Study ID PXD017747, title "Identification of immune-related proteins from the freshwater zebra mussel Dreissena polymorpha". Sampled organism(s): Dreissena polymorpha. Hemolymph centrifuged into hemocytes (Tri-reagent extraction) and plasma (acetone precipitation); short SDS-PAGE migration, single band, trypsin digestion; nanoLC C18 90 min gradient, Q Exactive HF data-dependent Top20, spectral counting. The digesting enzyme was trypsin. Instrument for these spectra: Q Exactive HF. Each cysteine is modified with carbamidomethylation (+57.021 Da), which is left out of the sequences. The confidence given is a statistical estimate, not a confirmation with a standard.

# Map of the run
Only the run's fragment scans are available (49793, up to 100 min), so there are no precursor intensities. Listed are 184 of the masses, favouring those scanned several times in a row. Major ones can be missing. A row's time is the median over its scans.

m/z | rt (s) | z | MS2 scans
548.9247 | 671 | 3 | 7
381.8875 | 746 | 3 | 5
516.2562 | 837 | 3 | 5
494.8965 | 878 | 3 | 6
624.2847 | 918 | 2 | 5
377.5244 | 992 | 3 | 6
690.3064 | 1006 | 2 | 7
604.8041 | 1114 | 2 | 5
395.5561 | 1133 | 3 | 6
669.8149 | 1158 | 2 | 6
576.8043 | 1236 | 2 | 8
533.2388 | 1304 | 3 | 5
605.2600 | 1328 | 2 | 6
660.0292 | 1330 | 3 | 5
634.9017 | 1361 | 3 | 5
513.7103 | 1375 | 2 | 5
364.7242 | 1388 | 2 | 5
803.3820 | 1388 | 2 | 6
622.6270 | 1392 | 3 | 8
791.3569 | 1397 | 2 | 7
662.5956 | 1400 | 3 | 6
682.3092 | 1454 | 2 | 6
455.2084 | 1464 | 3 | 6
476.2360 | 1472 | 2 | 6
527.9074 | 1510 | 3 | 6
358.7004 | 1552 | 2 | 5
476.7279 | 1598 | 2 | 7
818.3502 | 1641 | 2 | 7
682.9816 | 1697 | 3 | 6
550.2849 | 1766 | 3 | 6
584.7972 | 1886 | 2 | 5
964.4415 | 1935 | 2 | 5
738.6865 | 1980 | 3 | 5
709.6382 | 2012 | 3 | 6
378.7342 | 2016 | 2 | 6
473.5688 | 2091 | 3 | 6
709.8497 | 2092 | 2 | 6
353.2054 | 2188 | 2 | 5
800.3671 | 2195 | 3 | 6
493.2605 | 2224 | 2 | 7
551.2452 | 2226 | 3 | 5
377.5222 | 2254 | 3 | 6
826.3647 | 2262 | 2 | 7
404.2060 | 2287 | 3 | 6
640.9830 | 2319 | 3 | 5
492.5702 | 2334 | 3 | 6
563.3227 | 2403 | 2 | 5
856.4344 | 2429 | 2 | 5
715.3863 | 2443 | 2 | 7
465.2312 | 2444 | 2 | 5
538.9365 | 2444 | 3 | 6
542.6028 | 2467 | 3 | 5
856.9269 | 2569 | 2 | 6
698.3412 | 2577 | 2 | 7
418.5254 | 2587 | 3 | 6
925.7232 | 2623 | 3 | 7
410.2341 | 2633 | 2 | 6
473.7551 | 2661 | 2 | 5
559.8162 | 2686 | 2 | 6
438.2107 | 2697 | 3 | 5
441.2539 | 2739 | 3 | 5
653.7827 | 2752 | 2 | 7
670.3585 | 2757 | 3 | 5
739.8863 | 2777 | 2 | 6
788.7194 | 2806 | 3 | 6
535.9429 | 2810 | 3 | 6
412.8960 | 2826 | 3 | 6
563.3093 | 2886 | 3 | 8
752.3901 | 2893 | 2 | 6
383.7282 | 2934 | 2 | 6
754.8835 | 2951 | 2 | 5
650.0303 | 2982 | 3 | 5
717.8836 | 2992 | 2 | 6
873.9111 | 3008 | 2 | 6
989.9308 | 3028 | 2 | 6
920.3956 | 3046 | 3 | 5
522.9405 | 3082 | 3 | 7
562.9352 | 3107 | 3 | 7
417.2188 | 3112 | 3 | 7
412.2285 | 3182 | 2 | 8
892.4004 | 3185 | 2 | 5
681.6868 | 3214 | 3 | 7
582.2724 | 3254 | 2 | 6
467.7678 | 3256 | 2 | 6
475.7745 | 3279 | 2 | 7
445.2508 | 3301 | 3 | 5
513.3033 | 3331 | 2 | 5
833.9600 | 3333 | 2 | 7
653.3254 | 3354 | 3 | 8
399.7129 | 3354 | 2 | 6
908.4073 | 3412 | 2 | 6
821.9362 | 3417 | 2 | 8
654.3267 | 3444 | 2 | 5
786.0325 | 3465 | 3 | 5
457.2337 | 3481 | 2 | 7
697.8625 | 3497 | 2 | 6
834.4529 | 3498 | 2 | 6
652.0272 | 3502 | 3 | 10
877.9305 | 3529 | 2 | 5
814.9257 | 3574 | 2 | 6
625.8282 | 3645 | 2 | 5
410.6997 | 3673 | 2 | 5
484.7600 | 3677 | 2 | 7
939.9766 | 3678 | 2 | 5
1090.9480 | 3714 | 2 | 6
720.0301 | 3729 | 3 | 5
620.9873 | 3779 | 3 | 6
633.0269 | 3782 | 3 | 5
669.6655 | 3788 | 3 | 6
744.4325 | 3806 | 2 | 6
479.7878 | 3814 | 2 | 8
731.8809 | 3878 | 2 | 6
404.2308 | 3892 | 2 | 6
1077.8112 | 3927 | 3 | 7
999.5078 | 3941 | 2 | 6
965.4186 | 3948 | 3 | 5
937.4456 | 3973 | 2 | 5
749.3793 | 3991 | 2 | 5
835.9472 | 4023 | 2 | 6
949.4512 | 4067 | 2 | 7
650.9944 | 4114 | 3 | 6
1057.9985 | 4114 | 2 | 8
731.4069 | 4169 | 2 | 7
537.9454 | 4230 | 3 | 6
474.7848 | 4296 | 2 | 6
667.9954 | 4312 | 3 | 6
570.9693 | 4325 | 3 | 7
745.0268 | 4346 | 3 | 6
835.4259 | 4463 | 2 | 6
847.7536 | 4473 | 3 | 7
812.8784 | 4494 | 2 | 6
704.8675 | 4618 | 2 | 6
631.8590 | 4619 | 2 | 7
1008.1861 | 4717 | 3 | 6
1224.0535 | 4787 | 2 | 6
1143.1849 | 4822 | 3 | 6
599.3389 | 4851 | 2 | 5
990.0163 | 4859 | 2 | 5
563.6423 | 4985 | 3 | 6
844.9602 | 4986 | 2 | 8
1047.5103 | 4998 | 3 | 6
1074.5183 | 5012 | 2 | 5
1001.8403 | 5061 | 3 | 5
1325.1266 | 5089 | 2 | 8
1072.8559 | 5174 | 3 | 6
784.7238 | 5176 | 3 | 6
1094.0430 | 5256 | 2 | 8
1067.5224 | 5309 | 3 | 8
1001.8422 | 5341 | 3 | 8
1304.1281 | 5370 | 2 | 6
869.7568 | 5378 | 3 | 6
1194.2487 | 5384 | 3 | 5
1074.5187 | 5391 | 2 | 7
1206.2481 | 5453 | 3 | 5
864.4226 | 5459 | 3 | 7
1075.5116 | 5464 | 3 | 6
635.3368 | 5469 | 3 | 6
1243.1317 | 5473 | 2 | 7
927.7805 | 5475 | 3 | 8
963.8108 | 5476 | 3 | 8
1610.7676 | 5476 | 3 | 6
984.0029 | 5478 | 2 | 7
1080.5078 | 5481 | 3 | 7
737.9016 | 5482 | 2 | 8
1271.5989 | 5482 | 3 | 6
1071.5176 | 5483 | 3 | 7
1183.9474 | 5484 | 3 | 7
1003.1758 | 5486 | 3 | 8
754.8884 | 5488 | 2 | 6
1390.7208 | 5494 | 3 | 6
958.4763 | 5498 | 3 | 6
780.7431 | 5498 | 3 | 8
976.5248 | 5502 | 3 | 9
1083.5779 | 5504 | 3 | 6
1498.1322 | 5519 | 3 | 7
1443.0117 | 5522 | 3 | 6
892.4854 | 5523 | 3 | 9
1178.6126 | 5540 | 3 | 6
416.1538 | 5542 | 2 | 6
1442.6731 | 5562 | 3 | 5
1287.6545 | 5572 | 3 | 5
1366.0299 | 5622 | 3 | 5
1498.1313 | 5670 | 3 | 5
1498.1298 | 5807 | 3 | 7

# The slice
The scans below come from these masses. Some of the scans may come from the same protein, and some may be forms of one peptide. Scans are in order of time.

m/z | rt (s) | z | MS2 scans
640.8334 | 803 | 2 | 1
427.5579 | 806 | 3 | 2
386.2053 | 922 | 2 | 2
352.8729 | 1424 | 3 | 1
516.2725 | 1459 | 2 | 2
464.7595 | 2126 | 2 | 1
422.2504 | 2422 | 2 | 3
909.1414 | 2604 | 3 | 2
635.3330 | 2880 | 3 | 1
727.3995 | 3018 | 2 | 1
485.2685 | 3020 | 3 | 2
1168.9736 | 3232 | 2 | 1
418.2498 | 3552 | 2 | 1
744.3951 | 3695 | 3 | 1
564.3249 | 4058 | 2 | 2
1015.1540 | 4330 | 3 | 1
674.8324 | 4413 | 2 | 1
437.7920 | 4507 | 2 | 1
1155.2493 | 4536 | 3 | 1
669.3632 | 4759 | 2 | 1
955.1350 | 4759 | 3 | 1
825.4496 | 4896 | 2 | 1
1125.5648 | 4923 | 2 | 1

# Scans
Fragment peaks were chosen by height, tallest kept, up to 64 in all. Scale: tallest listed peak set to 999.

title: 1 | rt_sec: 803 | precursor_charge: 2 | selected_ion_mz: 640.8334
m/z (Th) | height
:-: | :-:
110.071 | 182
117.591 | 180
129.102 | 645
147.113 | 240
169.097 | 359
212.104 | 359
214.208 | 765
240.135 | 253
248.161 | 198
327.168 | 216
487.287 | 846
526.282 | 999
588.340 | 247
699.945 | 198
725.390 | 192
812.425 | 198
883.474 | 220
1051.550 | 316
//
Fragment annotation: y1+ +K 147.113, y2+ +T 248.161, y5+ +PAA 487.287, y6+ +T 588.340, y7+ +H 725.390, y8+ +S 812.425, y9+ +A 883.474, y11+ +PA 1051.550, y11++ 526.282, b4+ 327.168, y1-H2O+ 129.102, b3-H2O+ 212.104, internal-AP 169.097, internal-APA 240.135, imm H 110.071
Top hit: ASAPAASHTPAATK [very high]

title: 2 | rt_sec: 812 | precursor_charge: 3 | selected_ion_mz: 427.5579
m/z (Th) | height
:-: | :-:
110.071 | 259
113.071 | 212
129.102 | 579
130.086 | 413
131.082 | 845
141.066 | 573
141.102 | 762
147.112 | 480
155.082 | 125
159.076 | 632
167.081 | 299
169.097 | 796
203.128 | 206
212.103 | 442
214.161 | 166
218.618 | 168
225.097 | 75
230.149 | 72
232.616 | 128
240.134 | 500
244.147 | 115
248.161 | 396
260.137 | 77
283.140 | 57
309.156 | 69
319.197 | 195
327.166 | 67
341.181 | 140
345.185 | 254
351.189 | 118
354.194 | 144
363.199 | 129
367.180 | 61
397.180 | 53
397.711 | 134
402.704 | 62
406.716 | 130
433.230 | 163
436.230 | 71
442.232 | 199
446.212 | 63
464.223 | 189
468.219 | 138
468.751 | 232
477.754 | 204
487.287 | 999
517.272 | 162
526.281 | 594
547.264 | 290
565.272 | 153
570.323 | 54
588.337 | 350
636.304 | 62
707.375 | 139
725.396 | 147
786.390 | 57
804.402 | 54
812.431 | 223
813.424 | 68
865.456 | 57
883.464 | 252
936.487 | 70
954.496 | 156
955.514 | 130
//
The same neutral mass as scan 1, at another charge and at about the same time. Recurring here: scan 1's y1+, y2+, y5+, y6+, y7+, y8+, y9+ and y11++.
Fragment annotation: y1+ +K 147.112, y2+ +T 248.161, y3+ +A 319.197, y5+ +PA 487.287, y5++ 244.147, y6+ +T 588.337, y7+ +H 725.396, y7++ 363.199, y8+ +S 812.431, y8++ 406.716, y9+ +A 883.464, y9++ 442.232, y10+ +A 954.496, y10++ 477.754, y11++ +P 526.281, y11+++ 351.189, b2+ +AS 159.076, b4+ +AP 327.166, y1-H2O+ 129.102, y1-NH3+ 130.086, y2-H2O+ 230.149, y6-H2O+ 570.323, y7-H2O+ 707.375, y7-H2O++ 354.194, y8-H2O++ 397.711, y9-H2O+ 865.456, y9-H2O++ 433.230, y10-H2O+ 936.487, y10-H2O++ 468.751, y11-H2O++ 517.272, b2-H2O+ 141.066, b3-H2O+ 212.103, b4-H2O+ 309.156, a2+ 131.082, internal-AP-CO 141.102, internal-AP 169.097, internal-SH 225.097, internal-APA 240.134, internal-TPAA 341.181, internal-ASHT 397.180, internal-PAASH 464.223, internal-PAASHT 565.272, imm H 110.071
Top hit: ASAPAASHTPAATK [very high]

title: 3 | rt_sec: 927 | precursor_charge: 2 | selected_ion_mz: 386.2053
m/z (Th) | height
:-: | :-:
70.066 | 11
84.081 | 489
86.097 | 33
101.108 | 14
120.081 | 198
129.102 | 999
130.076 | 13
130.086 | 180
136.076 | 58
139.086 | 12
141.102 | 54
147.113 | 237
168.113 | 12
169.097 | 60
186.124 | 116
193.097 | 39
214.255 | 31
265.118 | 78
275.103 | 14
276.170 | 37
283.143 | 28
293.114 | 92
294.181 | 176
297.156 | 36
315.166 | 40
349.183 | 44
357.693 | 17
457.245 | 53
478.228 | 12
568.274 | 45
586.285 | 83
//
Fragment annotation: y1+ +K 147.113, y2+ +F 294.181, y3+ +Y 457.245, b4+ 315.166, b5+ +Y 478.228, y1-H2O+ 129.102, y1-NH3+ 130.086, y2-H2O+ 276.170, b4-H2O+ 297.156, imm K-NH3 84.081, imm K 101.108, imm F 120.081, imm Y 136.076
Top hit: SAGVYFK [low]

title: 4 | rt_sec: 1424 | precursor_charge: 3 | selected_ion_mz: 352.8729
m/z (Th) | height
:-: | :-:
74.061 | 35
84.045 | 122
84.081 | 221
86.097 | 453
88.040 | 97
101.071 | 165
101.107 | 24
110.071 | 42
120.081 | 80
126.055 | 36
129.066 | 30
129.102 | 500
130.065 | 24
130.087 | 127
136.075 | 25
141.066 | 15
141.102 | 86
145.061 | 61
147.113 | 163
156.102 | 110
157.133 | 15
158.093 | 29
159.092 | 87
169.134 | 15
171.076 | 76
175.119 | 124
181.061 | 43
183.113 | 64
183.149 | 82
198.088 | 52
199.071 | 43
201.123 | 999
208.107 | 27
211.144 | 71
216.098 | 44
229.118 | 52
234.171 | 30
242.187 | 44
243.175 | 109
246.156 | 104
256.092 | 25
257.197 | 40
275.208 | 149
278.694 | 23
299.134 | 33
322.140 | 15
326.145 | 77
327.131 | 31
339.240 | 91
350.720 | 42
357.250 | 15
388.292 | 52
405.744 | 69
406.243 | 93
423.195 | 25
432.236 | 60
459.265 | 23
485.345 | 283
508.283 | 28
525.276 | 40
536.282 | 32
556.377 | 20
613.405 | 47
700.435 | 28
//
Fragment annotation: y1+ +K 147.113, y1++ 74.061, y2+ +K 275.208, y3+ +L 388.292, y4+ +P 485.345, y4++ 243.175, y5+ +A 556.377, y5++ 278.694, y6+ +G 613.405, y7+ +S 700.435, y7++ 350.720, b2+ +DI 229.118, y1-H2O+ 129.102, y1-NH3+ 130.087, y2-H2O+ 257.197, y8-H2O++ 405.744, a1+ 88.040, a2+ 201.123, internal-GA 129.066, internal-SG 145.061, internal-PL-CO 183.149, internal-QS-H2O 198.088, internal-PL 211.144, internal-QS 216.098, internal-LK 242.187, internal-PLK 339.240, imm Q-NH3 84.045, imm K-NH3 84.081, imm L/I 86.097, imm Q 101.071, imm K 101.107
Top hit: DIQSGAPLKK [very high]

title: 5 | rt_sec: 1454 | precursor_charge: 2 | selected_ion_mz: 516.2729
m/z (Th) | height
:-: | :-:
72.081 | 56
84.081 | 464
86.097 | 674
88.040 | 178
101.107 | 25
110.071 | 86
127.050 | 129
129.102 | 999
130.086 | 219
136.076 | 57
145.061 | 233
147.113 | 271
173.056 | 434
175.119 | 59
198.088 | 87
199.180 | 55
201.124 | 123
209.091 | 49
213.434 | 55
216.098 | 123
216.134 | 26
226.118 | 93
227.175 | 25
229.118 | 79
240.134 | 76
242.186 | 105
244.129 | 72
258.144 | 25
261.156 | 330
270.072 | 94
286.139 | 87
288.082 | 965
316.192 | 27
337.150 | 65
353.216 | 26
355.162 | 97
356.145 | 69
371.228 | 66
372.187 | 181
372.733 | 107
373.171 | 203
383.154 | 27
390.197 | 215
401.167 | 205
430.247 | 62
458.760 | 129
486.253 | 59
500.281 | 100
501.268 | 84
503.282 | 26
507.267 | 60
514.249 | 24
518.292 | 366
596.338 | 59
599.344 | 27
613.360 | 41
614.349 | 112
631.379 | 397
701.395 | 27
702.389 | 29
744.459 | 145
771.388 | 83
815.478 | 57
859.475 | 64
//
Fragment annotation: y1+ +K 147.113, y2+ +N 261.156, y3+ +E 390.197, y4+ +K 518.292, y5+ +L 631.379, y5++ 316.192, y6+ +L 744.459, y6++ 372.733, y7++ +D 430.247, y8++ +G 458.760, b2+ +DG 173.056, b3+ +D 288.082, b4+ +L 401.167, b5+ +L 514.249, b7+ +KE 771.388, y1-H2O+ 129.102, y1-NH3+ 130.086, y2-NH3+ 244.129, y3-H2O+ 372.187, y3-NH3+ 373.171, y4-H2O+ 500.281, y4-NH3+ 501.268, y5-H2O+ 613.360, y5-NH3+ 614.349, b3-H2O+ 270.072, b4-H2O+ 383.154, a1+ 88.040, a2+ 145.061, a5+ 486.253, parent-H2O++ 507.267, internal-LL-CO 199.180, internal-DL-CO 201.124, internal-LL 227.175, internal-DL 229.118, internal-KE-H2O 240.134, internal-LK 242.186, internal-KE 258.144, internal-GDL 286.139, internal-LKE-H2O 353.216, internal-LKE 371.228, imm K-NH3 84.081, imm L/I 86.097, imm K 101.107
Top hit: DGDLLKENK [very high]

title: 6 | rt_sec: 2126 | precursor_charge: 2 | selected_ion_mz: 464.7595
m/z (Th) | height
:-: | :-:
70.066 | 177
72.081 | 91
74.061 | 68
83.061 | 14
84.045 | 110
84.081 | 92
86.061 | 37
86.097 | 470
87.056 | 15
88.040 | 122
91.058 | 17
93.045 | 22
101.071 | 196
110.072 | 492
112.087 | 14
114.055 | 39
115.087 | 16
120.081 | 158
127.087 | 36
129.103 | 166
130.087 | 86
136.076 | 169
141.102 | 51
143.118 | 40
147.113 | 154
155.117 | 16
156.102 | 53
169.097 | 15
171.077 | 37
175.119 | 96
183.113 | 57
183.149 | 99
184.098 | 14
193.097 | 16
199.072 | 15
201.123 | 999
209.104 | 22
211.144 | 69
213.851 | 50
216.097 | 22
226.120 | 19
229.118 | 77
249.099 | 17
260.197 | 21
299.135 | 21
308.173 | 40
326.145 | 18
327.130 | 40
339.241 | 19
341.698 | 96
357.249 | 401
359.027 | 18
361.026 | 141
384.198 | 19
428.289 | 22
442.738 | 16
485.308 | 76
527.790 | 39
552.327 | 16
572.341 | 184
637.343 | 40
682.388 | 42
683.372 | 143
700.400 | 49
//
Against scan 4, this peptide measures about 128.09 Da lighter. Recurring here: scan 4's b2+ and y1+. Moved by the same mass: that scan's y3+ to 260.197 (y2+ here), y4+ to 357.249 (y3+ here), y5+ to 428.289 (y4+ here), y6+ to 485.308 (y5+ here), y7+ to 572.341 (y6+ here).
Fragment annotation: y1+ +K 147.113, y2+ +L 260.197, y3+ +P 357.249, y4+ +A 428.289, y5+ +G 485.308, y6+ +S 572.341, y7+ +Q 700.400, b2+ +DI 229.118, y1-H2O+ 129.103, y1-NH3+ 130.087, y3-H2O+ 339.241, y7-H2O+ 682.388, y7-NH3+ 683.372, y7-H2O++ 341.698, a1+ 88.040, a2+ 201.123, internal-AP-CO 141.102, internal-AP 169.097, internal-PL-CO 183.149, internal-PL 211.144, internal-QS 216.097, internal-GAP 226.120, imm P 70.066, imm Q-NH3 84.045, imm K-NH3 84.081, imm L/I 86.097, imm Q 101.071
Top hit: DIQSGAPLK [very high]

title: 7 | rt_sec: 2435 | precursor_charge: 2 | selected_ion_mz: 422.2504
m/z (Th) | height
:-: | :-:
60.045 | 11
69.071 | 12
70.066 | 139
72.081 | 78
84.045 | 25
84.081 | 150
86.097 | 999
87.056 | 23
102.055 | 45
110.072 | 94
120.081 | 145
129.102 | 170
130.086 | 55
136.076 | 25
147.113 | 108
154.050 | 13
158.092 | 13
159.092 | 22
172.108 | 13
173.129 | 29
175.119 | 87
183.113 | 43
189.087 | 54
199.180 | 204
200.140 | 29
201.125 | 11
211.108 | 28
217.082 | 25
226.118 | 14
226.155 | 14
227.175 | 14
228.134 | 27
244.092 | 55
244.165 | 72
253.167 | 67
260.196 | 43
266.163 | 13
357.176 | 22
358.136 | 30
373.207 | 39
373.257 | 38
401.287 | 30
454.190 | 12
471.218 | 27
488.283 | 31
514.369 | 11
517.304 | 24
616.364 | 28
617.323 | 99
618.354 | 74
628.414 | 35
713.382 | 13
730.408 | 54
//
Fragment annotation: y1+ +K 147.113, y2+ +L 260.196, y4++ +NL 244.165, y5+ +E 616.364, y6+ +N 730.408, b2+ +LN 228.134, b3+ +E 357.176, b4+ +N 471.218, y1-H2O+ 129.102, y1-NH3+ 130.086, y6-NH3+ 713.382, b2-NH3+ 211.108, b4-NH3+ 454.190, a2+ 200.140, internal-LL-CO 199.180, internal-LL 227.175, internal-NE 244.092, internal-NEN 358.136, imm E-H2O 84.045, imm K-NH3 84.081, imm L/I 86.097, imm N 87.056, imm E 102.055
Top hit: LNENLLK [high]

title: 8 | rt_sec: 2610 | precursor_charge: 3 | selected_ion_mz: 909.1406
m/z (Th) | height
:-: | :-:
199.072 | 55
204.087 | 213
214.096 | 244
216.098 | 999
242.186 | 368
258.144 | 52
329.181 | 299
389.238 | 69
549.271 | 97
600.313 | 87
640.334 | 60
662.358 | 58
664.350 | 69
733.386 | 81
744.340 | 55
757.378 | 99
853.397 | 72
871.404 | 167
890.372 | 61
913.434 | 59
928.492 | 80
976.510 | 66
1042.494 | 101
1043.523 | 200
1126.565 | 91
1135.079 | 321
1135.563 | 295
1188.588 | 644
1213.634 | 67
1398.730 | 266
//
Fragment annotation: y3+ +LEK 389.238, y4+ +C 549.271, y5+ +I 662.358, y6+ +A 733.386, y8+ +KD 976.510, y10+ +PD 1188.588, y12+ +PL 1398.730, y20++ 1135.079, b2+ +SQ 216.098, b3+ +L 329.181, b11+ 1213.634, b12++ +N 664.350, y2-H2O+ 258.144, y20-NH3++ 1126.565, b2-NH3+ 199.072, internal-LK 242.186
Top hit: SQLKPTATEEKNPLPDKDAICLEK [high]

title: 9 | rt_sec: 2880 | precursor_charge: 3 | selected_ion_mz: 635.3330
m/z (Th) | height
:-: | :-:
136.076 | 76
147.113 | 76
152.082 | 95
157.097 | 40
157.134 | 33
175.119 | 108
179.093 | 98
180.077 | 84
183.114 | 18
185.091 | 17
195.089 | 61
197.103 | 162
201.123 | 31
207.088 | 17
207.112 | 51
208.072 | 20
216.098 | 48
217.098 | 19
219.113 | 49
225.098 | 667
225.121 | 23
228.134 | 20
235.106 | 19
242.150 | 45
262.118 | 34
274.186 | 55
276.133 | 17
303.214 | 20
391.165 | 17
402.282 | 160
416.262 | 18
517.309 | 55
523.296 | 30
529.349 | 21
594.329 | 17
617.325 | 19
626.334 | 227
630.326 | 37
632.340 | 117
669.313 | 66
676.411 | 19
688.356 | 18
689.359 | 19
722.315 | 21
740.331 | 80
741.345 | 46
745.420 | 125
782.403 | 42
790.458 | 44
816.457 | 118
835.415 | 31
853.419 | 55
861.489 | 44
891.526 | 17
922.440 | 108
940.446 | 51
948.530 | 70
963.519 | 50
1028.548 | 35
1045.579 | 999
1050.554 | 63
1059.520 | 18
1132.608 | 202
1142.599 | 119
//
Fragment annotation: y1+ +K 147.113, y2+ +R 303.214, y3+ +V 402.282, y4+ +D 517.309, y5+ +D 632.340, y6+ +L 745.420, y7+ +A 816.457, y8+ +F 963.519, y9+ +S 1050.554, b2+ +SQ 216.098, b8+ 740.331, b9+ +I 853.419, b10+ +S 940.446, y13-NH3++ 688.356, b8-H2O+ 722.315, b10-H2O+ 922.440
Top hit: SQTGHGTAISFALDDVRK isolated at M+1 [high]

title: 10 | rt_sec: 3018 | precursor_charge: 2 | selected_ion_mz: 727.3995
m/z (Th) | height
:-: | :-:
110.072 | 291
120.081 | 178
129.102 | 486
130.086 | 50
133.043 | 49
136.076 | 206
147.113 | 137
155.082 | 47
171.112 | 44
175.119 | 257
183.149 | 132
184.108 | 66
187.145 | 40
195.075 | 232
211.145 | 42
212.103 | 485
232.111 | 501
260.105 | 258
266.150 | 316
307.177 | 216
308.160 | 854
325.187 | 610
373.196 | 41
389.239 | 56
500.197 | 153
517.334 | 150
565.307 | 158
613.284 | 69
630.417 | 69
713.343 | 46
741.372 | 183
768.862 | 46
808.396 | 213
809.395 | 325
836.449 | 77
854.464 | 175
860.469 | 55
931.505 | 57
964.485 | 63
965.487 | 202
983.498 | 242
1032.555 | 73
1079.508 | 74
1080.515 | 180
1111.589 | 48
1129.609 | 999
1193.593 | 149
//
Fragment annotation: y1+ +K 147.113, y3+ +LE 389.239, y4+ +K 517.334, y5+ +I 630.417, y7+ +DD 860.469, y8+ +A 931.505, y9+ +T 1032.555, y10+ +P 1129.609, y10++ 565.307, b2+ +NP 212.103, b3+ +L 325.187, y1-H2O+ 129.102, y1-NH3+ 130.086, y10-H2O+ 1111.589, b2-NH3+ 195.075, b3-H2O+ 307.177, b3-NH3+ 308.160, a2+ 184.108, internal-PL-CO 183.149, internal-PL 211.145, internal-PTADD 500.197, internal-PTADDI 613.284
Top hit: NPLPTADDIKLEK [very high]

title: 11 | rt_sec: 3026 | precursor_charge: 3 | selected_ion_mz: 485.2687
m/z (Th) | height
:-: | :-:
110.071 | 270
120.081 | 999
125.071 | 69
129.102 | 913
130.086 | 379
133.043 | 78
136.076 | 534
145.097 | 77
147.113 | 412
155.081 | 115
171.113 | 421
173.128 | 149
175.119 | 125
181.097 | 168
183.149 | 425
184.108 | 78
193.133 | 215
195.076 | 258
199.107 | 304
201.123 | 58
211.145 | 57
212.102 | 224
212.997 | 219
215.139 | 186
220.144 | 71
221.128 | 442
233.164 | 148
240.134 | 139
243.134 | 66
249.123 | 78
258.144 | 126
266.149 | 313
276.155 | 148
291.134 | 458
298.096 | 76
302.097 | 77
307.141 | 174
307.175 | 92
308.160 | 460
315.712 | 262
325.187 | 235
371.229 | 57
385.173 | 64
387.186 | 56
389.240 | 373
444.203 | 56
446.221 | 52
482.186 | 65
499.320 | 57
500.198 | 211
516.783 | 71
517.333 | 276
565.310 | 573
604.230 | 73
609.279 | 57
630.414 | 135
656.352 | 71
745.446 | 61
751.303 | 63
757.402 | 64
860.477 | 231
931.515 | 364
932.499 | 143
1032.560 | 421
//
The same neutral mass as scan 10, in a different charge state and at about the same time. Recurring here: that scan's y1+, y3+, y4+, y5+, y7+, y8+, y9+ and y10++.
Fragment annotation: y1+ +K 147.113, y2+ +E 276.155, y3+ +L 389.240, y4+ +K 517.333, y5+ +I 630.414, y5++ 315.712, y6+ +D 745.446, y7+ +D 860.477, y8+ +A 931.515, y9+ +T 1032.560, y9++ 516.783, y10++ +P 565.310, b2+ +NP 212.102, b3+ +L 325.187, y1-H2O+ 129.102, y1-NH3+ 130.086, y2-H2O+ 258.144, y3-H2O+ 371.229, y4-H2O+ 499.320, b2-NH3+ 195.076, b3-H2O+ 307.175, b3-NH3+ 308.160, a2+ 184.108, internal-ADD 302.097, internal-PTAD 385.173, internal-PTADD 500.198
Top hit: NPLPTADDIKLEK [very high]

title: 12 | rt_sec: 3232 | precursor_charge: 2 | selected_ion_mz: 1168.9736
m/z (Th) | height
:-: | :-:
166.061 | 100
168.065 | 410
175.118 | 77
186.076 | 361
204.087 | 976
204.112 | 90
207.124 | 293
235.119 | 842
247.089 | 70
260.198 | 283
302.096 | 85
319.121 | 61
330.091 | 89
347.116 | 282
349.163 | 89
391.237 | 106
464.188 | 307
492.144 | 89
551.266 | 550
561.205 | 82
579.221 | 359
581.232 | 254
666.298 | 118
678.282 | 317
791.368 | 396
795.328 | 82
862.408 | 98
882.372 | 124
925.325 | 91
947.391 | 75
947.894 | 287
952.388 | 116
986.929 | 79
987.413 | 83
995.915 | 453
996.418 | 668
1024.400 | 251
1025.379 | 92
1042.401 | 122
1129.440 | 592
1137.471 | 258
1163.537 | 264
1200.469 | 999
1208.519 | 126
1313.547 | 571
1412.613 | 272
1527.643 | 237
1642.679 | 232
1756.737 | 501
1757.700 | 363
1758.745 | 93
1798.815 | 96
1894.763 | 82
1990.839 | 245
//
Fragment annotation: y2+ +IK 260.198, y3+ +M 391.237, y4+ +C 551.266, y5+ +D 666.298, y6+ +E 795.328, y7+ +S 882.372, y8+ +C 1042.401, y9+ +S 1129.440, y10+ +A 1200.469, y11+ +I 1313.547, y12+ +V 1412.613, y13+ +D 1527.643, y14+ +D 1642.679, y15+ +N 1756.737, y16++ +H 947.391, y17+ +P 1990.839, y17++ 995.915, b2+ +WC 347.116, b4+ +PH 581.232, b7+ +NDD 925.325, b8+ +V 1024.400, b9+ +I 1137.471, b10+ +A 1208.519, y8-NH3+ 1025.379, y17-H2O++ 986.929, y17-NH3++ 987.413, a2+ 319.121, internal-PH-CO 207.124, internal-PH 235.119, internal-PHN 349.163, internal-PHND 464.188, internal-PHNDDV 678.282, y17++ isotope 996.418
Top hit: WCPHNDDVIASCSEDCMIK [very high]

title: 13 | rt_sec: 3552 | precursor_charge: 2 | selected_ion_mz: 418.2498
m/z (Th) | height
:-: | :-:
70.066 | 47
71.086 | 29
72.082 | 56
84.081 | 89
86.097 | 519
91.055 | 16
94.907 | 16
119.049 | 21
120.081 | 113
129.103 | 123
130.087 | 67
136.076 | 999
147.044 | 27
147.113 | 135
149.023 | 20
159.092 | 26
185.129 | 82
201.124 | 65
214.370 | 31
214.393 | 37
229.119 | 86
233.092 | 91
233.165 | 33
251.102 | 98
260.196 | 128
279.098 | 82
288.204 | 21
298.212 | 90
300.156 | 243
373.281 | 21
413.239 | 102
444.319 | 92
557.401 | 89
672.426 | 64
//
Fragment annotation: y1+ +K 147.113, y2+ +I 260.196, y3+ +L 373.281, y4+ +A 444.319, y5+ +I 557.401, y6+ +D 672.426, b2+ +YD 279.098, y1-H2O+ 129.103, y1-NH3+ 130.087, a2+ 251.102, internal-IA 185.129, internal-DI-CO 201.124, internal-DI 229.119, internal-IAL 298.212, internal-DIA 300.156, internal-DIAL 413.239, imm K-NH3 84.081, imm L/I 86.097, imm Y 136.076
Top hit: YDIALIK [low]; or YDLALLK [low]
Mass alone cannot separate the I and L versions.

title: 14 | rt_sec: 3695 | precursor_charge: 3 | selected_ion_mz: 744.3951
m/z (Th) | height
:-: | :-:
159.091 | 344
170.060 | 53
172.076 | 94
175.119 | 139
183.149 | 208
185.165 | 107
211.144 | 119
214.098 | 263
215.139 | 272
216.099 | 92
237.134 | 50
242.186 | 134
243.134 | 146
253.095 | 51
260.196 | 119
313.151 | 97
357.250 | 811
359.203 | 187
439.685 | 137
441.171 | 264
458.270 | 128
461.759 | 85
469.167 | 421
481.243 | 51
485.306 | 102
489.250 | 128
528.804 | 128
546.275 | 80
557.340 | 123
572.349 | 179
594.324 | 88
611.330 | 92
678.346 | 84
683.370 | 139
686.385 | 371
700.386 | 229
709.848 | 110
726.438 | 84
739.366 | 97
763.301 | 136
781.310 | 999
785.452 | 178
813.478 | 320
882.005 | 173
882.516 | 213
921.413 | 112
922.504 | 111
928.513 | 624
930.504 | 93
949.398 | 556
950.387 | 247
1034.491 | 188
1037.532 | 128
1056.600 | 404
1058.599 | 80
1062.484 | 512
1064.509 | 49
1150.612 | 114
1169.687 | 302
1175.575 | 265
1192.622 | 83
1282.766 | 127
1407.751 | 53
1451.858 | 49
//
Relative to scan 6, the neutral mass is about 1302.66 Da heavier. Recurring here: that scan's y2+, y3+ and y5+.
Fragment annotation: y2+ +LK 260.196, y3+ +P 357.250, y5+ +GA 485.306, y8+ +IQS 813.478, y9+ +D 928.513, y10+ +K 1056.600, y10++ 528.804, y11+ +L 1169.687, y12+ +L 1282.766, y17++ 882.005, b4+ 469.167, b7+ +PTN 781.310, b8++ +P 439.685, b9+ +A 949.398, b10+ +L 1062.484, b11+ +L 1175.575, b13++ +KD 709.848, y2-H2O+ 242.186, y7-NH3+ 683.370, b7-H2O+ 763.301, a4+ 441.171, a10+ 1034.491, internal-PL-CO 183.149, internal-PL 211.144, internal-TN 216.099, internal-DH 253.095, internal-PTN 313.151, internal-PTNPA 481.243, internal-PTNPAL 594.324
Top hit: (ac)-SSDHPTNPALLKDIQSGAPLK [very high]

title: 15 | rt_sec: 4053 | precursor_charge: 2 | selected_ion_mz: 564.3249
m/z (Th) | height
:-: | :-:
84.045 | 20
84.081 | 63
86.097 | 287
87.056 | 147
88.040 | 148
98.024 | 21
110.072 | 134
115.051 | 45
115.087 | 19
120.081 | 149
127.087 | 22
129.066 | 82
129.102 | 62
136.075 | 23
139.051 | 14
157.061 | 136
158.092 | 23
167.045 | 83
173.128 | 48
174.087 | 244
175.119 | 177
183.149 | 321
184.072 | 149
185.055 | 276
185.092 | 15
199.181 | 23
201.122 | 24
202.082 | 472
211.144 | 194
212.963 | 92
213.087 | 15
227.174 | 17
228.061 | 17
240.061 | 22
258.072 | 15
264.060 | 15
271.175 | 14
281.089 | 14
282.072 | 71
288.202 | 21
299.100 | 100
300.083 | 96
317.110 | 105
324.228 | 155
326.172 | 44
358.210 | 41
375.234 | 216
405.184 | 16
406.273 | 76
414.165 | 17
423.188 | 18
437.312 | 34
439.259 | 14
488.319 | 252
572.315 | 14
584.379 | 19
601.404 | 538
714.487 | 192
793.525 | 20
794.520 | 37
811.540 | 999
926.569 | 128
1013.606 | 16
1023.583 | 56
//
Fragment annotation: y1+ +R 175.119, y2+ +L 288.202, y3+ +S 375.234, y4+ +I 488.319, y5+ +L 601.404, y6+ +I 714.487, y7+ +P 811.540, y7++ 406.273, y8+ +D 926.569, y9+ +S 1013.606, b2+ +NS 202.082, b3+ +D 317.110, b4+ +P 414.165, y1-NH3+ 158.092, y2-NH3+ 271.175, y3-NH3+ 358.210, y5-NH3+ 584.379, y7-H2O+ 793.525, y7-NH3+ 794.520, b2-H2O+ 184.072, b2-NH3+ 185.055, b3-H2O+ 299.100, b3-NH3+ 300.083, a1+ 87.056, a2+ 174.087, internal-IS-CO 173.128, internal-PI-CO 183.149, internal-DP-CO 185.092, internal-IL-CO 199.181, internal-IS 201.122, internal-PI 211.144, internal-DP 213.087, internal-IL 227.174, internal-PIL 324.228, internal-DPI 326.172, internal-PILI 437.312, internal-DPIL 439.259, imm L/I 86.097, imm D 88.040
Top hit: NSDPILISLR [very high]

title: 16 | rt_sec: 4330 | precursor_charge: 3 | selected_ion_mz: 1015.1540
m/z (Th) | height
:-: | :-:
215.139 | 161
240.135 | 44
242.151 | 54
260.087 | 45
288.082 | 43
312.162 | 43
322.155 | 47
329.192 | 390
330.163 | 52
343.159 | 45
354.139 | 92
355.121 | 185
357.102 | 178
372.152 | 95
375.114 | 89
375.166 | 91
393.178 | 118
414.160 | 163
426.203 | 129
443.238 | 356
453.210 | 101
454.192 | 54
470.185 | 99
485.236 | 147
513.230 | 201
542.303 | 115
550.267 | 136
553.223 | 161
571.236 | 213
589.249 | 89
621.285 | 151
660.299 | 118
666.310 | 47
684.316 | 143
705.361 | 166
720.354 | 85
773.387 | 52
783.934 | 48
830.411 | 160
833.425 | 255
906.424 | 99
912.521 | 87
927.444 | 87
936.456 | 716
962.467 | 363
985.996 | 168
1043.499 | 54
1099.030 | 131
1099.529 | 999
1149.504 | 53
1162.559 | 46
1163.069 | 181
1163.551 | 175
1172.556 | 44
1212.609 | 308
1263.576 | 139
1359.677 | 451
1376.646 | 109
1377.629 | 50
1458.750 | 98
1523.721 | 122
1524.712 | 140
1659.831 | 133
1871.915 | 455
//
Fragment annotation: y3+ +PGR 329.192, y4+ +N 443.238, y5+ +V 542.303, y6+ +Y 705.361, y7+ +Q 833.425, y8+ +E 962.467, y9+ +H 1099.529, y9++ 550.267, y10+ +I 1212.609, y11+ +F 1359.677, y12+ +V 1458.750, y14+ +SN 1659.831, y14++ 830.411, y16+ +PD 1871.915, y16++ 936.456, y17++ +V 985.996, y18++ +D 1043.499, b2+ +TL 215.139, b3+ +D 330.163, b6+ +DGS 589.249, b11+ 1172.556, y3-NH3+ 312.162, y4-NH3+ 426.203, y16-H2O++ 927.444, y19-NH3++ 1099.030, y20-H2O++ 1162.559, b6-H2O+ 571.236, b7-H2O+ 684.316, internal-IQ 242.151, internal-DGS 260.087, internal-DDG 288.082, internal-QDV 343.159, internal-QQD 372.152, internal-DDGS 375.114, internal-PDSN 414.160, internal-IQQD 485.236, internal-PDSNV 513.230, internal-PDSNVF 660.299
Top hit: TLDDGSIQQDVPDSNVFIHEQYVNPGR [very high]

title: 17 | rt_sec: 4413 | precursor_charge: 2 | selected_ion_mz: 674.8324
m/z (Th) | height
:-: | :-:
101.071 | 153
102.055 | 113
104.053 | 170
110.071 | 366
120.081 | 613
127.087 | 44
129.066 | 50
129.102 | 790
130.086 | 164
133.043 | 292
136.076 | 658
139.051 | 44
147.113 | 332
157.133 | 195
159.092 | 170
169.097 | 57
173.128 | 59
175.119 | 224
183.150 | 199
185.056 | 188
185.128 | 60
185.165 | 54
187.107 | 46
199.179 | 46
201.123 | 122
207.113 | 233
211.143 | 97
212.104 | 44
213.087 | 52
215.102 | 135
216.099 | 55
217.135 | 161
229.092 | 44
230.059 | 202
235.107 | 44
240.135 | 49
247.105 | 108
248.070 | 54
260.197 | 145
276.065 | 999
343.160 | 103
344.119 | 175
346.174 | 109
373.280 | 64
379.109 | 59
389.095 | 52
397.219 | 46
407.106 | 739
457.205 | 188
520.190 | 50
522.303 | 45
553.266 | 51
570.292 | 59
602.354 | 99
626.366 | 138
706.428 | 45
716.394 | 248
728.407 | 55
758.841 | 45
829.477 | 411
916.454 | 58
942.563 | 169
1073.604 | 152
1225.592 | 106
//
Fragment annotation: y1+ +K 147.113, y2+ +L 260.197, y3+ +L 373.280, y5+ +ND 602.354, y6+ +N 716.394, y7+ +L 829.477, y8+ +L 942.563, y9+ +M 1073.604, b2+ +CD 276.065, b3+ +M 407.106, b4+ +L 520.190, y1-H2O+ 129.102, y1-NH3+ 130.086, b3-H2O+ 389.095, a1+ 133.043, a2+ 248.070, a3+ 379.109, internal-NDL 343.160, internal-NND 344.119, internal-LNND 457.205, imm M 104.053
Top hit: CDMLLNNDLLK [very high]

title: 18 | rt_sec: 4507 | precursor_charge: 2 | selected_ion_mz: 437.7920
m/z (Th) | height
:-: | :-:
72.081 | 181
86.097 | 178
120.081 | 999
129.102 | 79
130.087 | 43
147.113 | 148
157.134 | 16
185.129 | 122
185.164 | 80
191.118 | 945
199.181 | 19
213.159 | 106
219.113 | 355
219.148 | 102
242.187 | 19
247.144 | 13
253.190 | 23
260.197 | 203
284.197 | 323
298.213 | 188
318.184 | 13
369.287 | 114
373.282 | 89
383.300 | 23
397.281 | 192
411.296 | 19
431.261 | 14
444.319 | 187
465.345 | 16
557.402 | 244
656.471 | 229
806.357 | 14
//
Fragment annotation: y1+ +K 147.113, y2+ +I 260.197, y3+ +L 373.282, y4+ +A 444.319, y5+ +I 557.402, y6+ +V 656.471, b2+ +AF 219.113, b3+ +V 318.184, b4+ +I 431.261, y1-H2O+ 129.102, y1-NH3+ 130.087, y2-H2O+ 242.187, a2+ 191.118, internal-IA-CO 157.134, internal-IA 185.129, internal-VI-CO 185.164, internal-VI 213.159, internal-FV-CO 219.148, internal-FV 247.144, internal-VIA 284.197, internal-IAL 298.213, internal-VIAL 397.281, internal-IALI 411.296, imm V 72.081, imm L/I 86.097, imm F 120.081
Top hit: AFVIALIK [very high]

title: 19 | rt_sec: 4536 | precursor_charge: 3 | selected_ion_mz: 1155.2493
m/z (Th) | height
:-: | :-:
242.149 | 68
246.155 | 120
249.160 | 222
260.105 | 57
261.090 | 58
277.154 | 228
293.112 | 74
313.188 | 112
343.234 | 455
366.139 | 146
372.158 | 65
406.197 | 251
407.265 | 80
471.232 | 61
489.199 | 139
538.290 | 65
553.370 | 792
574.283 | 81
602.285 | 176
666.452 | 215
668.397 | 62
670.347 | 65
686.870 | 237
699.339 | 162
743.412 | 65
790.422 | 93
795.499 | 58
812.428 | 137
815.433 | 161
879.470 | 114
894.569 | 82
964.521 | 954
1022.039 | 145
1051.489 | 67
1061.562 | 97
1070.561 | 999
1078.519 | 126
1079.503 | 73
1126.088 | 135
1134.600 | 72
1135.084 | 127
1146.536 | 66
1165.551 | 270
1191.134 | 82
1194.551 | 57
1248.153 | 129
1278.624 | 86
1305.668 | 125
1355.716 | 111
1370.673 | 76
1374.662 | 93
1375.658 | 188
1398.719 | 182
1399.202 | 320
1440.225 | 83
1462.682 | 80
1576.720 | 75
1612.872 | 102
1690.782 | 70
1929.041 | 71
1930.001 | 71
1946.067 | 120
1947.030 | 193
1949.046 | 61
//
Fragment annotation: no assignments
Top hit: none found

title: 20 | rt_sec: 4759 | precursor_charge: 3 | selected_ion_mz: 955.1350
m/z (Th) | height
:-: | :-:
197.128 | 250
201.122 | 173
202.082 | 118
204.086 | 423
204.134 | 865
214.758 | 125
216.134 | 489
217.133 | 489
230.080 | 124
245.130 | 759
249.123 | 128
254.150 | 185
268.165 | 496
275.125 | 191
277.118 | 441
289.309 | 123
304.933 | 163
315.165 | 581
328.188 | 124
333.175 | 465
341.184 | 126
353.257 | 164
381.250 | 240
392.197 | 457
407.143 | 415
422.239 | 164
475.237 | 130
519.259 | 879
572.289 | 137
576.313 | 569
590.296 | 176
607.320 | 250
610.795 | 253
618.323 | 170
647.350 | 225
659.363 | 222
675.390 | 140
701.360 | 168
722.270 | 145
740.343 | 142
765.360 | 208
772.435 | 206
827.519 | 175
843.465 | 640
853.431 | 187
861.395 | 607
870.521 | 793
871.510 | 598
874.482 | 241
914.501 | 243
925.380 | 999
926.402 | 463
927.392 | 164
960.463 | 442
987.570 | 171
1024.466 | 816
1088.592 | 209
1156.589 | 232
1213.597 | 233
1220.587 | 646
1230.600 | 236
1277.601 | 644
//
Fragment annotation: y2+ +GK 204.134, y3+ +E 333.175, y4+ +W 519.259, y5+ +V 618.323, y6+ +M(ox) 765.360, y7+ +C 925.380, y8+ +V 1024.466, y10+ +PV 1220.587, y10++ 610.795, y11+ +G 1277.601, b2+ +SK 216.134, b5+ +PFF 607.320, b8+ +PGL 874.482, b9+ +I 987.570, y3-H2O+ 315.165, y6-CH4SO+ 701.360, y7-CH4SO+ 861.395, y8-CH4SO+ 960.463, y10-CH4SO+ 1156.589, y11-CH4SO+ 1213.597, b5-NH3+ 590.296, internal-GPV 254.150, internal-PGL 268.165, internal-SGPV 341.184, internal-PGLI 381.250, internal-PFF 392.197, internal-VCM(ox) 407.143
Top hit: SKPFFPGLITYM(ox)TSGPVVCM(ox)VWEGK [very high]

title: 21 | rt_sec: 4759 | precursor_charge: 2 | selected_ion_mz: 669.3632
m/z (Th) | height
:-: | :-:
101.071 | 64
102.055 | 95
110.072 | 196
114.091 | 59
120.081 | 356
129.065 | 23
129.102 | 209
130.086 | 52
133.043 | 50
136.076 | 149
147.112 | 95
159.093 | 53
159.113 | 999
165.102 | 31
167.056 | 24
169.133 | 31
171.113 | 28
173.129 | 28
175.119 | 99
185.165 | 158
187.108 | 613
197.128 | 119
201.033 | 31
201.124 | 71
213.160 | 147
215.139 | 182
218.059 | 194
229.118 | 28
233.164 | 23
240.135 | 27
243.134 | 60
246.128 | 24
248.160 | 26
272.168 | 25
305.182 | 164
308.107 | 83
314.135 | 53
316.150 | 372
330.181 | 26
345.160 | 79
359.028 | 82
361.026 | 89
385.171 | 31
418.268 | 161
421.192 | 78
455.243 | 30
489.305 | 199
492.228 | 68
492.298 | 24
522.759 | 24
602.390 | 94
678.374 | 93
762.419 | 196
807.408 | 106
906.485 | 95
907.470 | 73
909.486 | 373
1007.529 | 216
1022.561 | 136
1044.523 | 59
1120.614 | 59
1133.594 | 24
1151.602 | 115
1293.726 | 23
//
Fragment annotation: y1+ +K 147.112, y2+ +T 248.160, y3+ +G 305.182, y4+ +L 418.268, y5+ +A 489.305, y6+ +I 602.390, y7+ +C 762.419, y8+ +F 909.486, y8++ 455.243, y9+ +I 1022.561, y10+ +E 1151.602, b2+ +SV 187.108, b3+ +E 316.150, y1-H2O+ 129.102, y1-NH3+ 130.086, y10-H2O+ 1133.594, a2+ 159.113, internal-LG 171.113, internal-VE-CO 201.124, internal-EI-CO 215.139, internal-VE 229.118, internal-EI 243.134, internal-FC 308.107, internal-CIA 345.160, internal-IFC 421.192, internal-FCIA 492.228, imm E 102.055, imm F 120.081, imm C(cam) 133.043
Top hit: SVEIFCIALGTK [very high]

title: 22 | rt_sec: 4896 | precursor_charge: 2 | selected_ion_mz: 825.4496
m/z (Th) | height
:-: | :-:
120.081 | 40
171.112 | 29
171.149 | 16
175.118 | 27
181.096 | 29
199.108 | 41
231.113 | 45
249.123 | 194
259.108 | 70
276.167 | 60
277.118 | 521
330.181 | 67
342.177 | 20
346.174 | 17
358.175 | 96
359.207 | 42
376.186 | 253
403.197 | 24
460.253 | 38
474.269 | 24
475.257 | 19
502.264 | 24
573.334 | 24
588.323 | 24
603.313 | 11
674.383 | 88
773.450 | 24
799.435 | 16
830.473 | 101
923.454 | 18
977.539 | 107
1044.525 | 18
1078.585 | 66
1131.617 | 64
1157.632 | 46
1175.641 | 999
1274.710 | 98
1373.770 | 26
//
Fragment annotation: y1+ +R 175.118, y6+ 674.383, y7+ +V 773.450, y8+ +G 830.473, y9+ +F 977.539, y10+ +T 1078.585, y11+ +P 1175.641, y11++ 588.323, y12+ +V 1274.710, y13+ +V 1373.770, b2+ +EF 277.118, b3+ +V 376.186, b4+ +V 475.257, y11-H2O+ 1157.632, b2-H2O+ 259.108, b3-H2O+ 358.175, a2+ 249.123, internal-PT-CO 171.112, internal-PT-H2O 181.096, internal-PT 199.108, internal-PTF 346.174, internal-PTFG 403.197, internal-PTFGV 502.264, imm F 120.081
Top hit: EFVVPTFGVEIVTGR [moderate]

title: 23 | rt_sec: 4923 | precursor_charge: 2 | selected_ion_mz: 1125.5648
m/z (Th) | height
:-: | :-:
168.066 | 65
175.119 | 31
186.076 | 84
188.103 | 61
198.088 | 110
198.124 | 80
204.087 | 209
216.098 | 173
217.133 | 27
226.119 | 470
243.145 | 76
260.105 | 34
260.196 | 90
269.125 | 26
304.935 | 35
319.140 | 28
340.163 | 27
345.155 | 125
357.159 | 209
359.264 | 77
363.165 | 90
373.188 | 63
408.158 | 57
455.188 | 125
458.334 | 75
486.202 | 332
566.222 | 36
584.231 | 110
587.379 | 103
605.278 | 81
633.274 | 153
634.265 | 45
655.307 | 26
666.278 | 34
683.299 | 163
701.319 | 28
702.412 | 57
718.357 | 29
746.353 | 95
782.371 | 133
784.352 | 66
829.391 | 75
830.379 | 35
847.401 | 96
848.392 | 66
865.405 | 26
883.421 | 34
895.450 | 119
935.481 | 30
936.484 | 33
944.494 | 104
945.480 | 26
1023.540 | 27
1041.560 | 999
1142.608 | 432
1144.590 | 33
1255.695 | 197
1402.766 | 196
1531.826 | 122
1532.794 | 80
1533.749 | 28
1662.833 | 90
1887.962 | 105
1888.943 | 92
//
Fragment annotation: y2+ +LK 260.196, y3+ +V 359.264, y4+ +V 458.334, y5+ +E 587.379, y6+ +D 702.412, y9+ +GNA 944.494, y10+ +P 1041.560, y11+ +T 1142.608, y12+ +L 1255.695, y13+ +F 1402.766, y14+ +E 1531.826, y15+ +M 1662.833, y17+ +PQ 1887.962, b2+ +NT 216.098, b3+ +F 363.165, y10-H2O+ 1023.540, y17-H2O++ 935.481, b2-H2O+ 198.088, b3-H2O+ 345.155, b6-H2O+ 701.319, a2+ 188.103, internal-PQ-CO 198.124, internal-PQ 226.119, internal-QM 260.105, internal-PGN 269.125, internal-PGNA 340.163, internal-PQM 357.159, internal-FPQ 373.188, internal-MEF 408.158, internal-PGNAD 455.188, internal-PQME 486.202, internal-PGNADE 584.231, internal-PQMEF 633.274, internal-PQMEFL 746.353
Top hit: NTFPQMEFLTPGNADEVVLK [very high]

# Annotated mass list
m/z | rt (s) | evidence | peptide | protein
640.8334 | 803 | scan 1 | ASAPAASHTPAATK | Coronin (A0A9D4EDQ1)
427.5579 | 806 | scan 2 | ASAPAASHTPAATK | Coronin (A0A9D4EDQ1)
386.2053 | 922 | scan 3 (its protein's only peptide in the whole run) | SAGVYFK (uncertain) | Sushi, von Willebrand factor type A, EGF and pentraxin domain-containing protein 1 (A0A9D4HA55), if the peptide is right (rests on one peptide)
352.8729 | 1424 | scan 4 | DIQSGAPLKK | Thymosin beta (A0A9D4KH13)
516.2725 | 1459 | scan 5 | DGDLLKENK | Coronin (A0A9D4EDQ1)
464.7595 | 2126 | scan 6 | DIQSGAPLK | Thymosin beta (A0A9D4KH13)
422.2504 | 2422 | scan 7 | LNENLLK | C3/C5 convertase (A0A9D4J8F0)
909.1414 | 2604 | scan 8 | SQLKPTATEEKNPLPDKDAICLEK | Thymosin beta (A0A9D4KH13)
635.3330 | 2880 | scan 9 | SQTGHGTAISFALDDVRK isolated at M+1 | C3/C5 convertase (A0A9D4J8F0)
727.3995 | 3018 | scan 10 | NPLPTADDIKLEK | Thymosin beta (A0A9D4KH13)
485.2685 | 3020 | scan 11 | NPLPTADDIKLEK | Thymosin beta (A0A9D4KH13)
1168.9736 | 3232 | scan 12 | WCPHNDDVIASCSEDCMIK | Coronin (A0A9D4EDQ1)
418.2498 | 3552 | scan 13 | YDIALIK (I or L uncertain) | C3/C5 convertase (A0A9D4J8F0)
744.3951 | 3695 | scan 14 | (ac)-SSDHPTNPALLKDIQSGAPLK | Thymosin beta (A0A9D4KH13)
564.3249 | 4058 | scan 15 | NSDPILISLR | Coronin (A0A9D4EDQ1)
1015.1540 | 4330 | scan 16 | TLDDGSIQQDVPDSNVFIHEQYVNPGR | C3/C5 convertase (A0A9D4J8F0)
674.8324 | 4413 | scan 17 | CDMLLNNDLLK | C3/C5 convertase (A0A9D4J8F0)
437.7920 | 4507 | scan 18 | AFVIALIK | C3/C5 convertase (A0A9D4J8F0)
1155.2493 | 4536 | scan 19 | unknown | -
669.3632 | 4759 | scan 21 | SVEIFCIALGTK | C3/C5 convertase (A0A9D4J8F0)
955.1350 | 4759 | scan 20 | SKPFFPGLITYM(ox)TSGPVVCM(ox)VWEGK | Nucleoside diphosphate kinase (A0A9D4KPC5)
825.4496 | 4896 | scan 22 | EFVVPTFGVEIVTGR (uncertain) | -
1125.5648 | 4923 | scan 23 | NTFPQMEFLTPGNADEVVLK | Uncharacterized protein (A0A9D4KIX5)

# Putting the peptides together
- Scans 1, 2, 5, 12 and 15: 4 peptides of Coronin (DPMN_178952, A0A9D4EDQ1). These scans cover residues 88-106, 205-213, 383-392 and 451-464 of its 561 residues.
- Scans 4, 6, 8, 10, 11 and 14: 5 peptides of Thymosin beta (DPMN_113171, A0A9D4KH13). These scans cover residues 2-23, 85-108 and 166-178 of its 182 residues.
- Scans 7, 9, 13, 16, 17, 18 and 21: 7 peptides of C3/C5 convertase (DPMN_153623, A0A9D4J8F0). These scans cover residues 32-42, 479-486, 539-556, 599-610, 732-758, 764-770 and 916-922 of its 933 residues.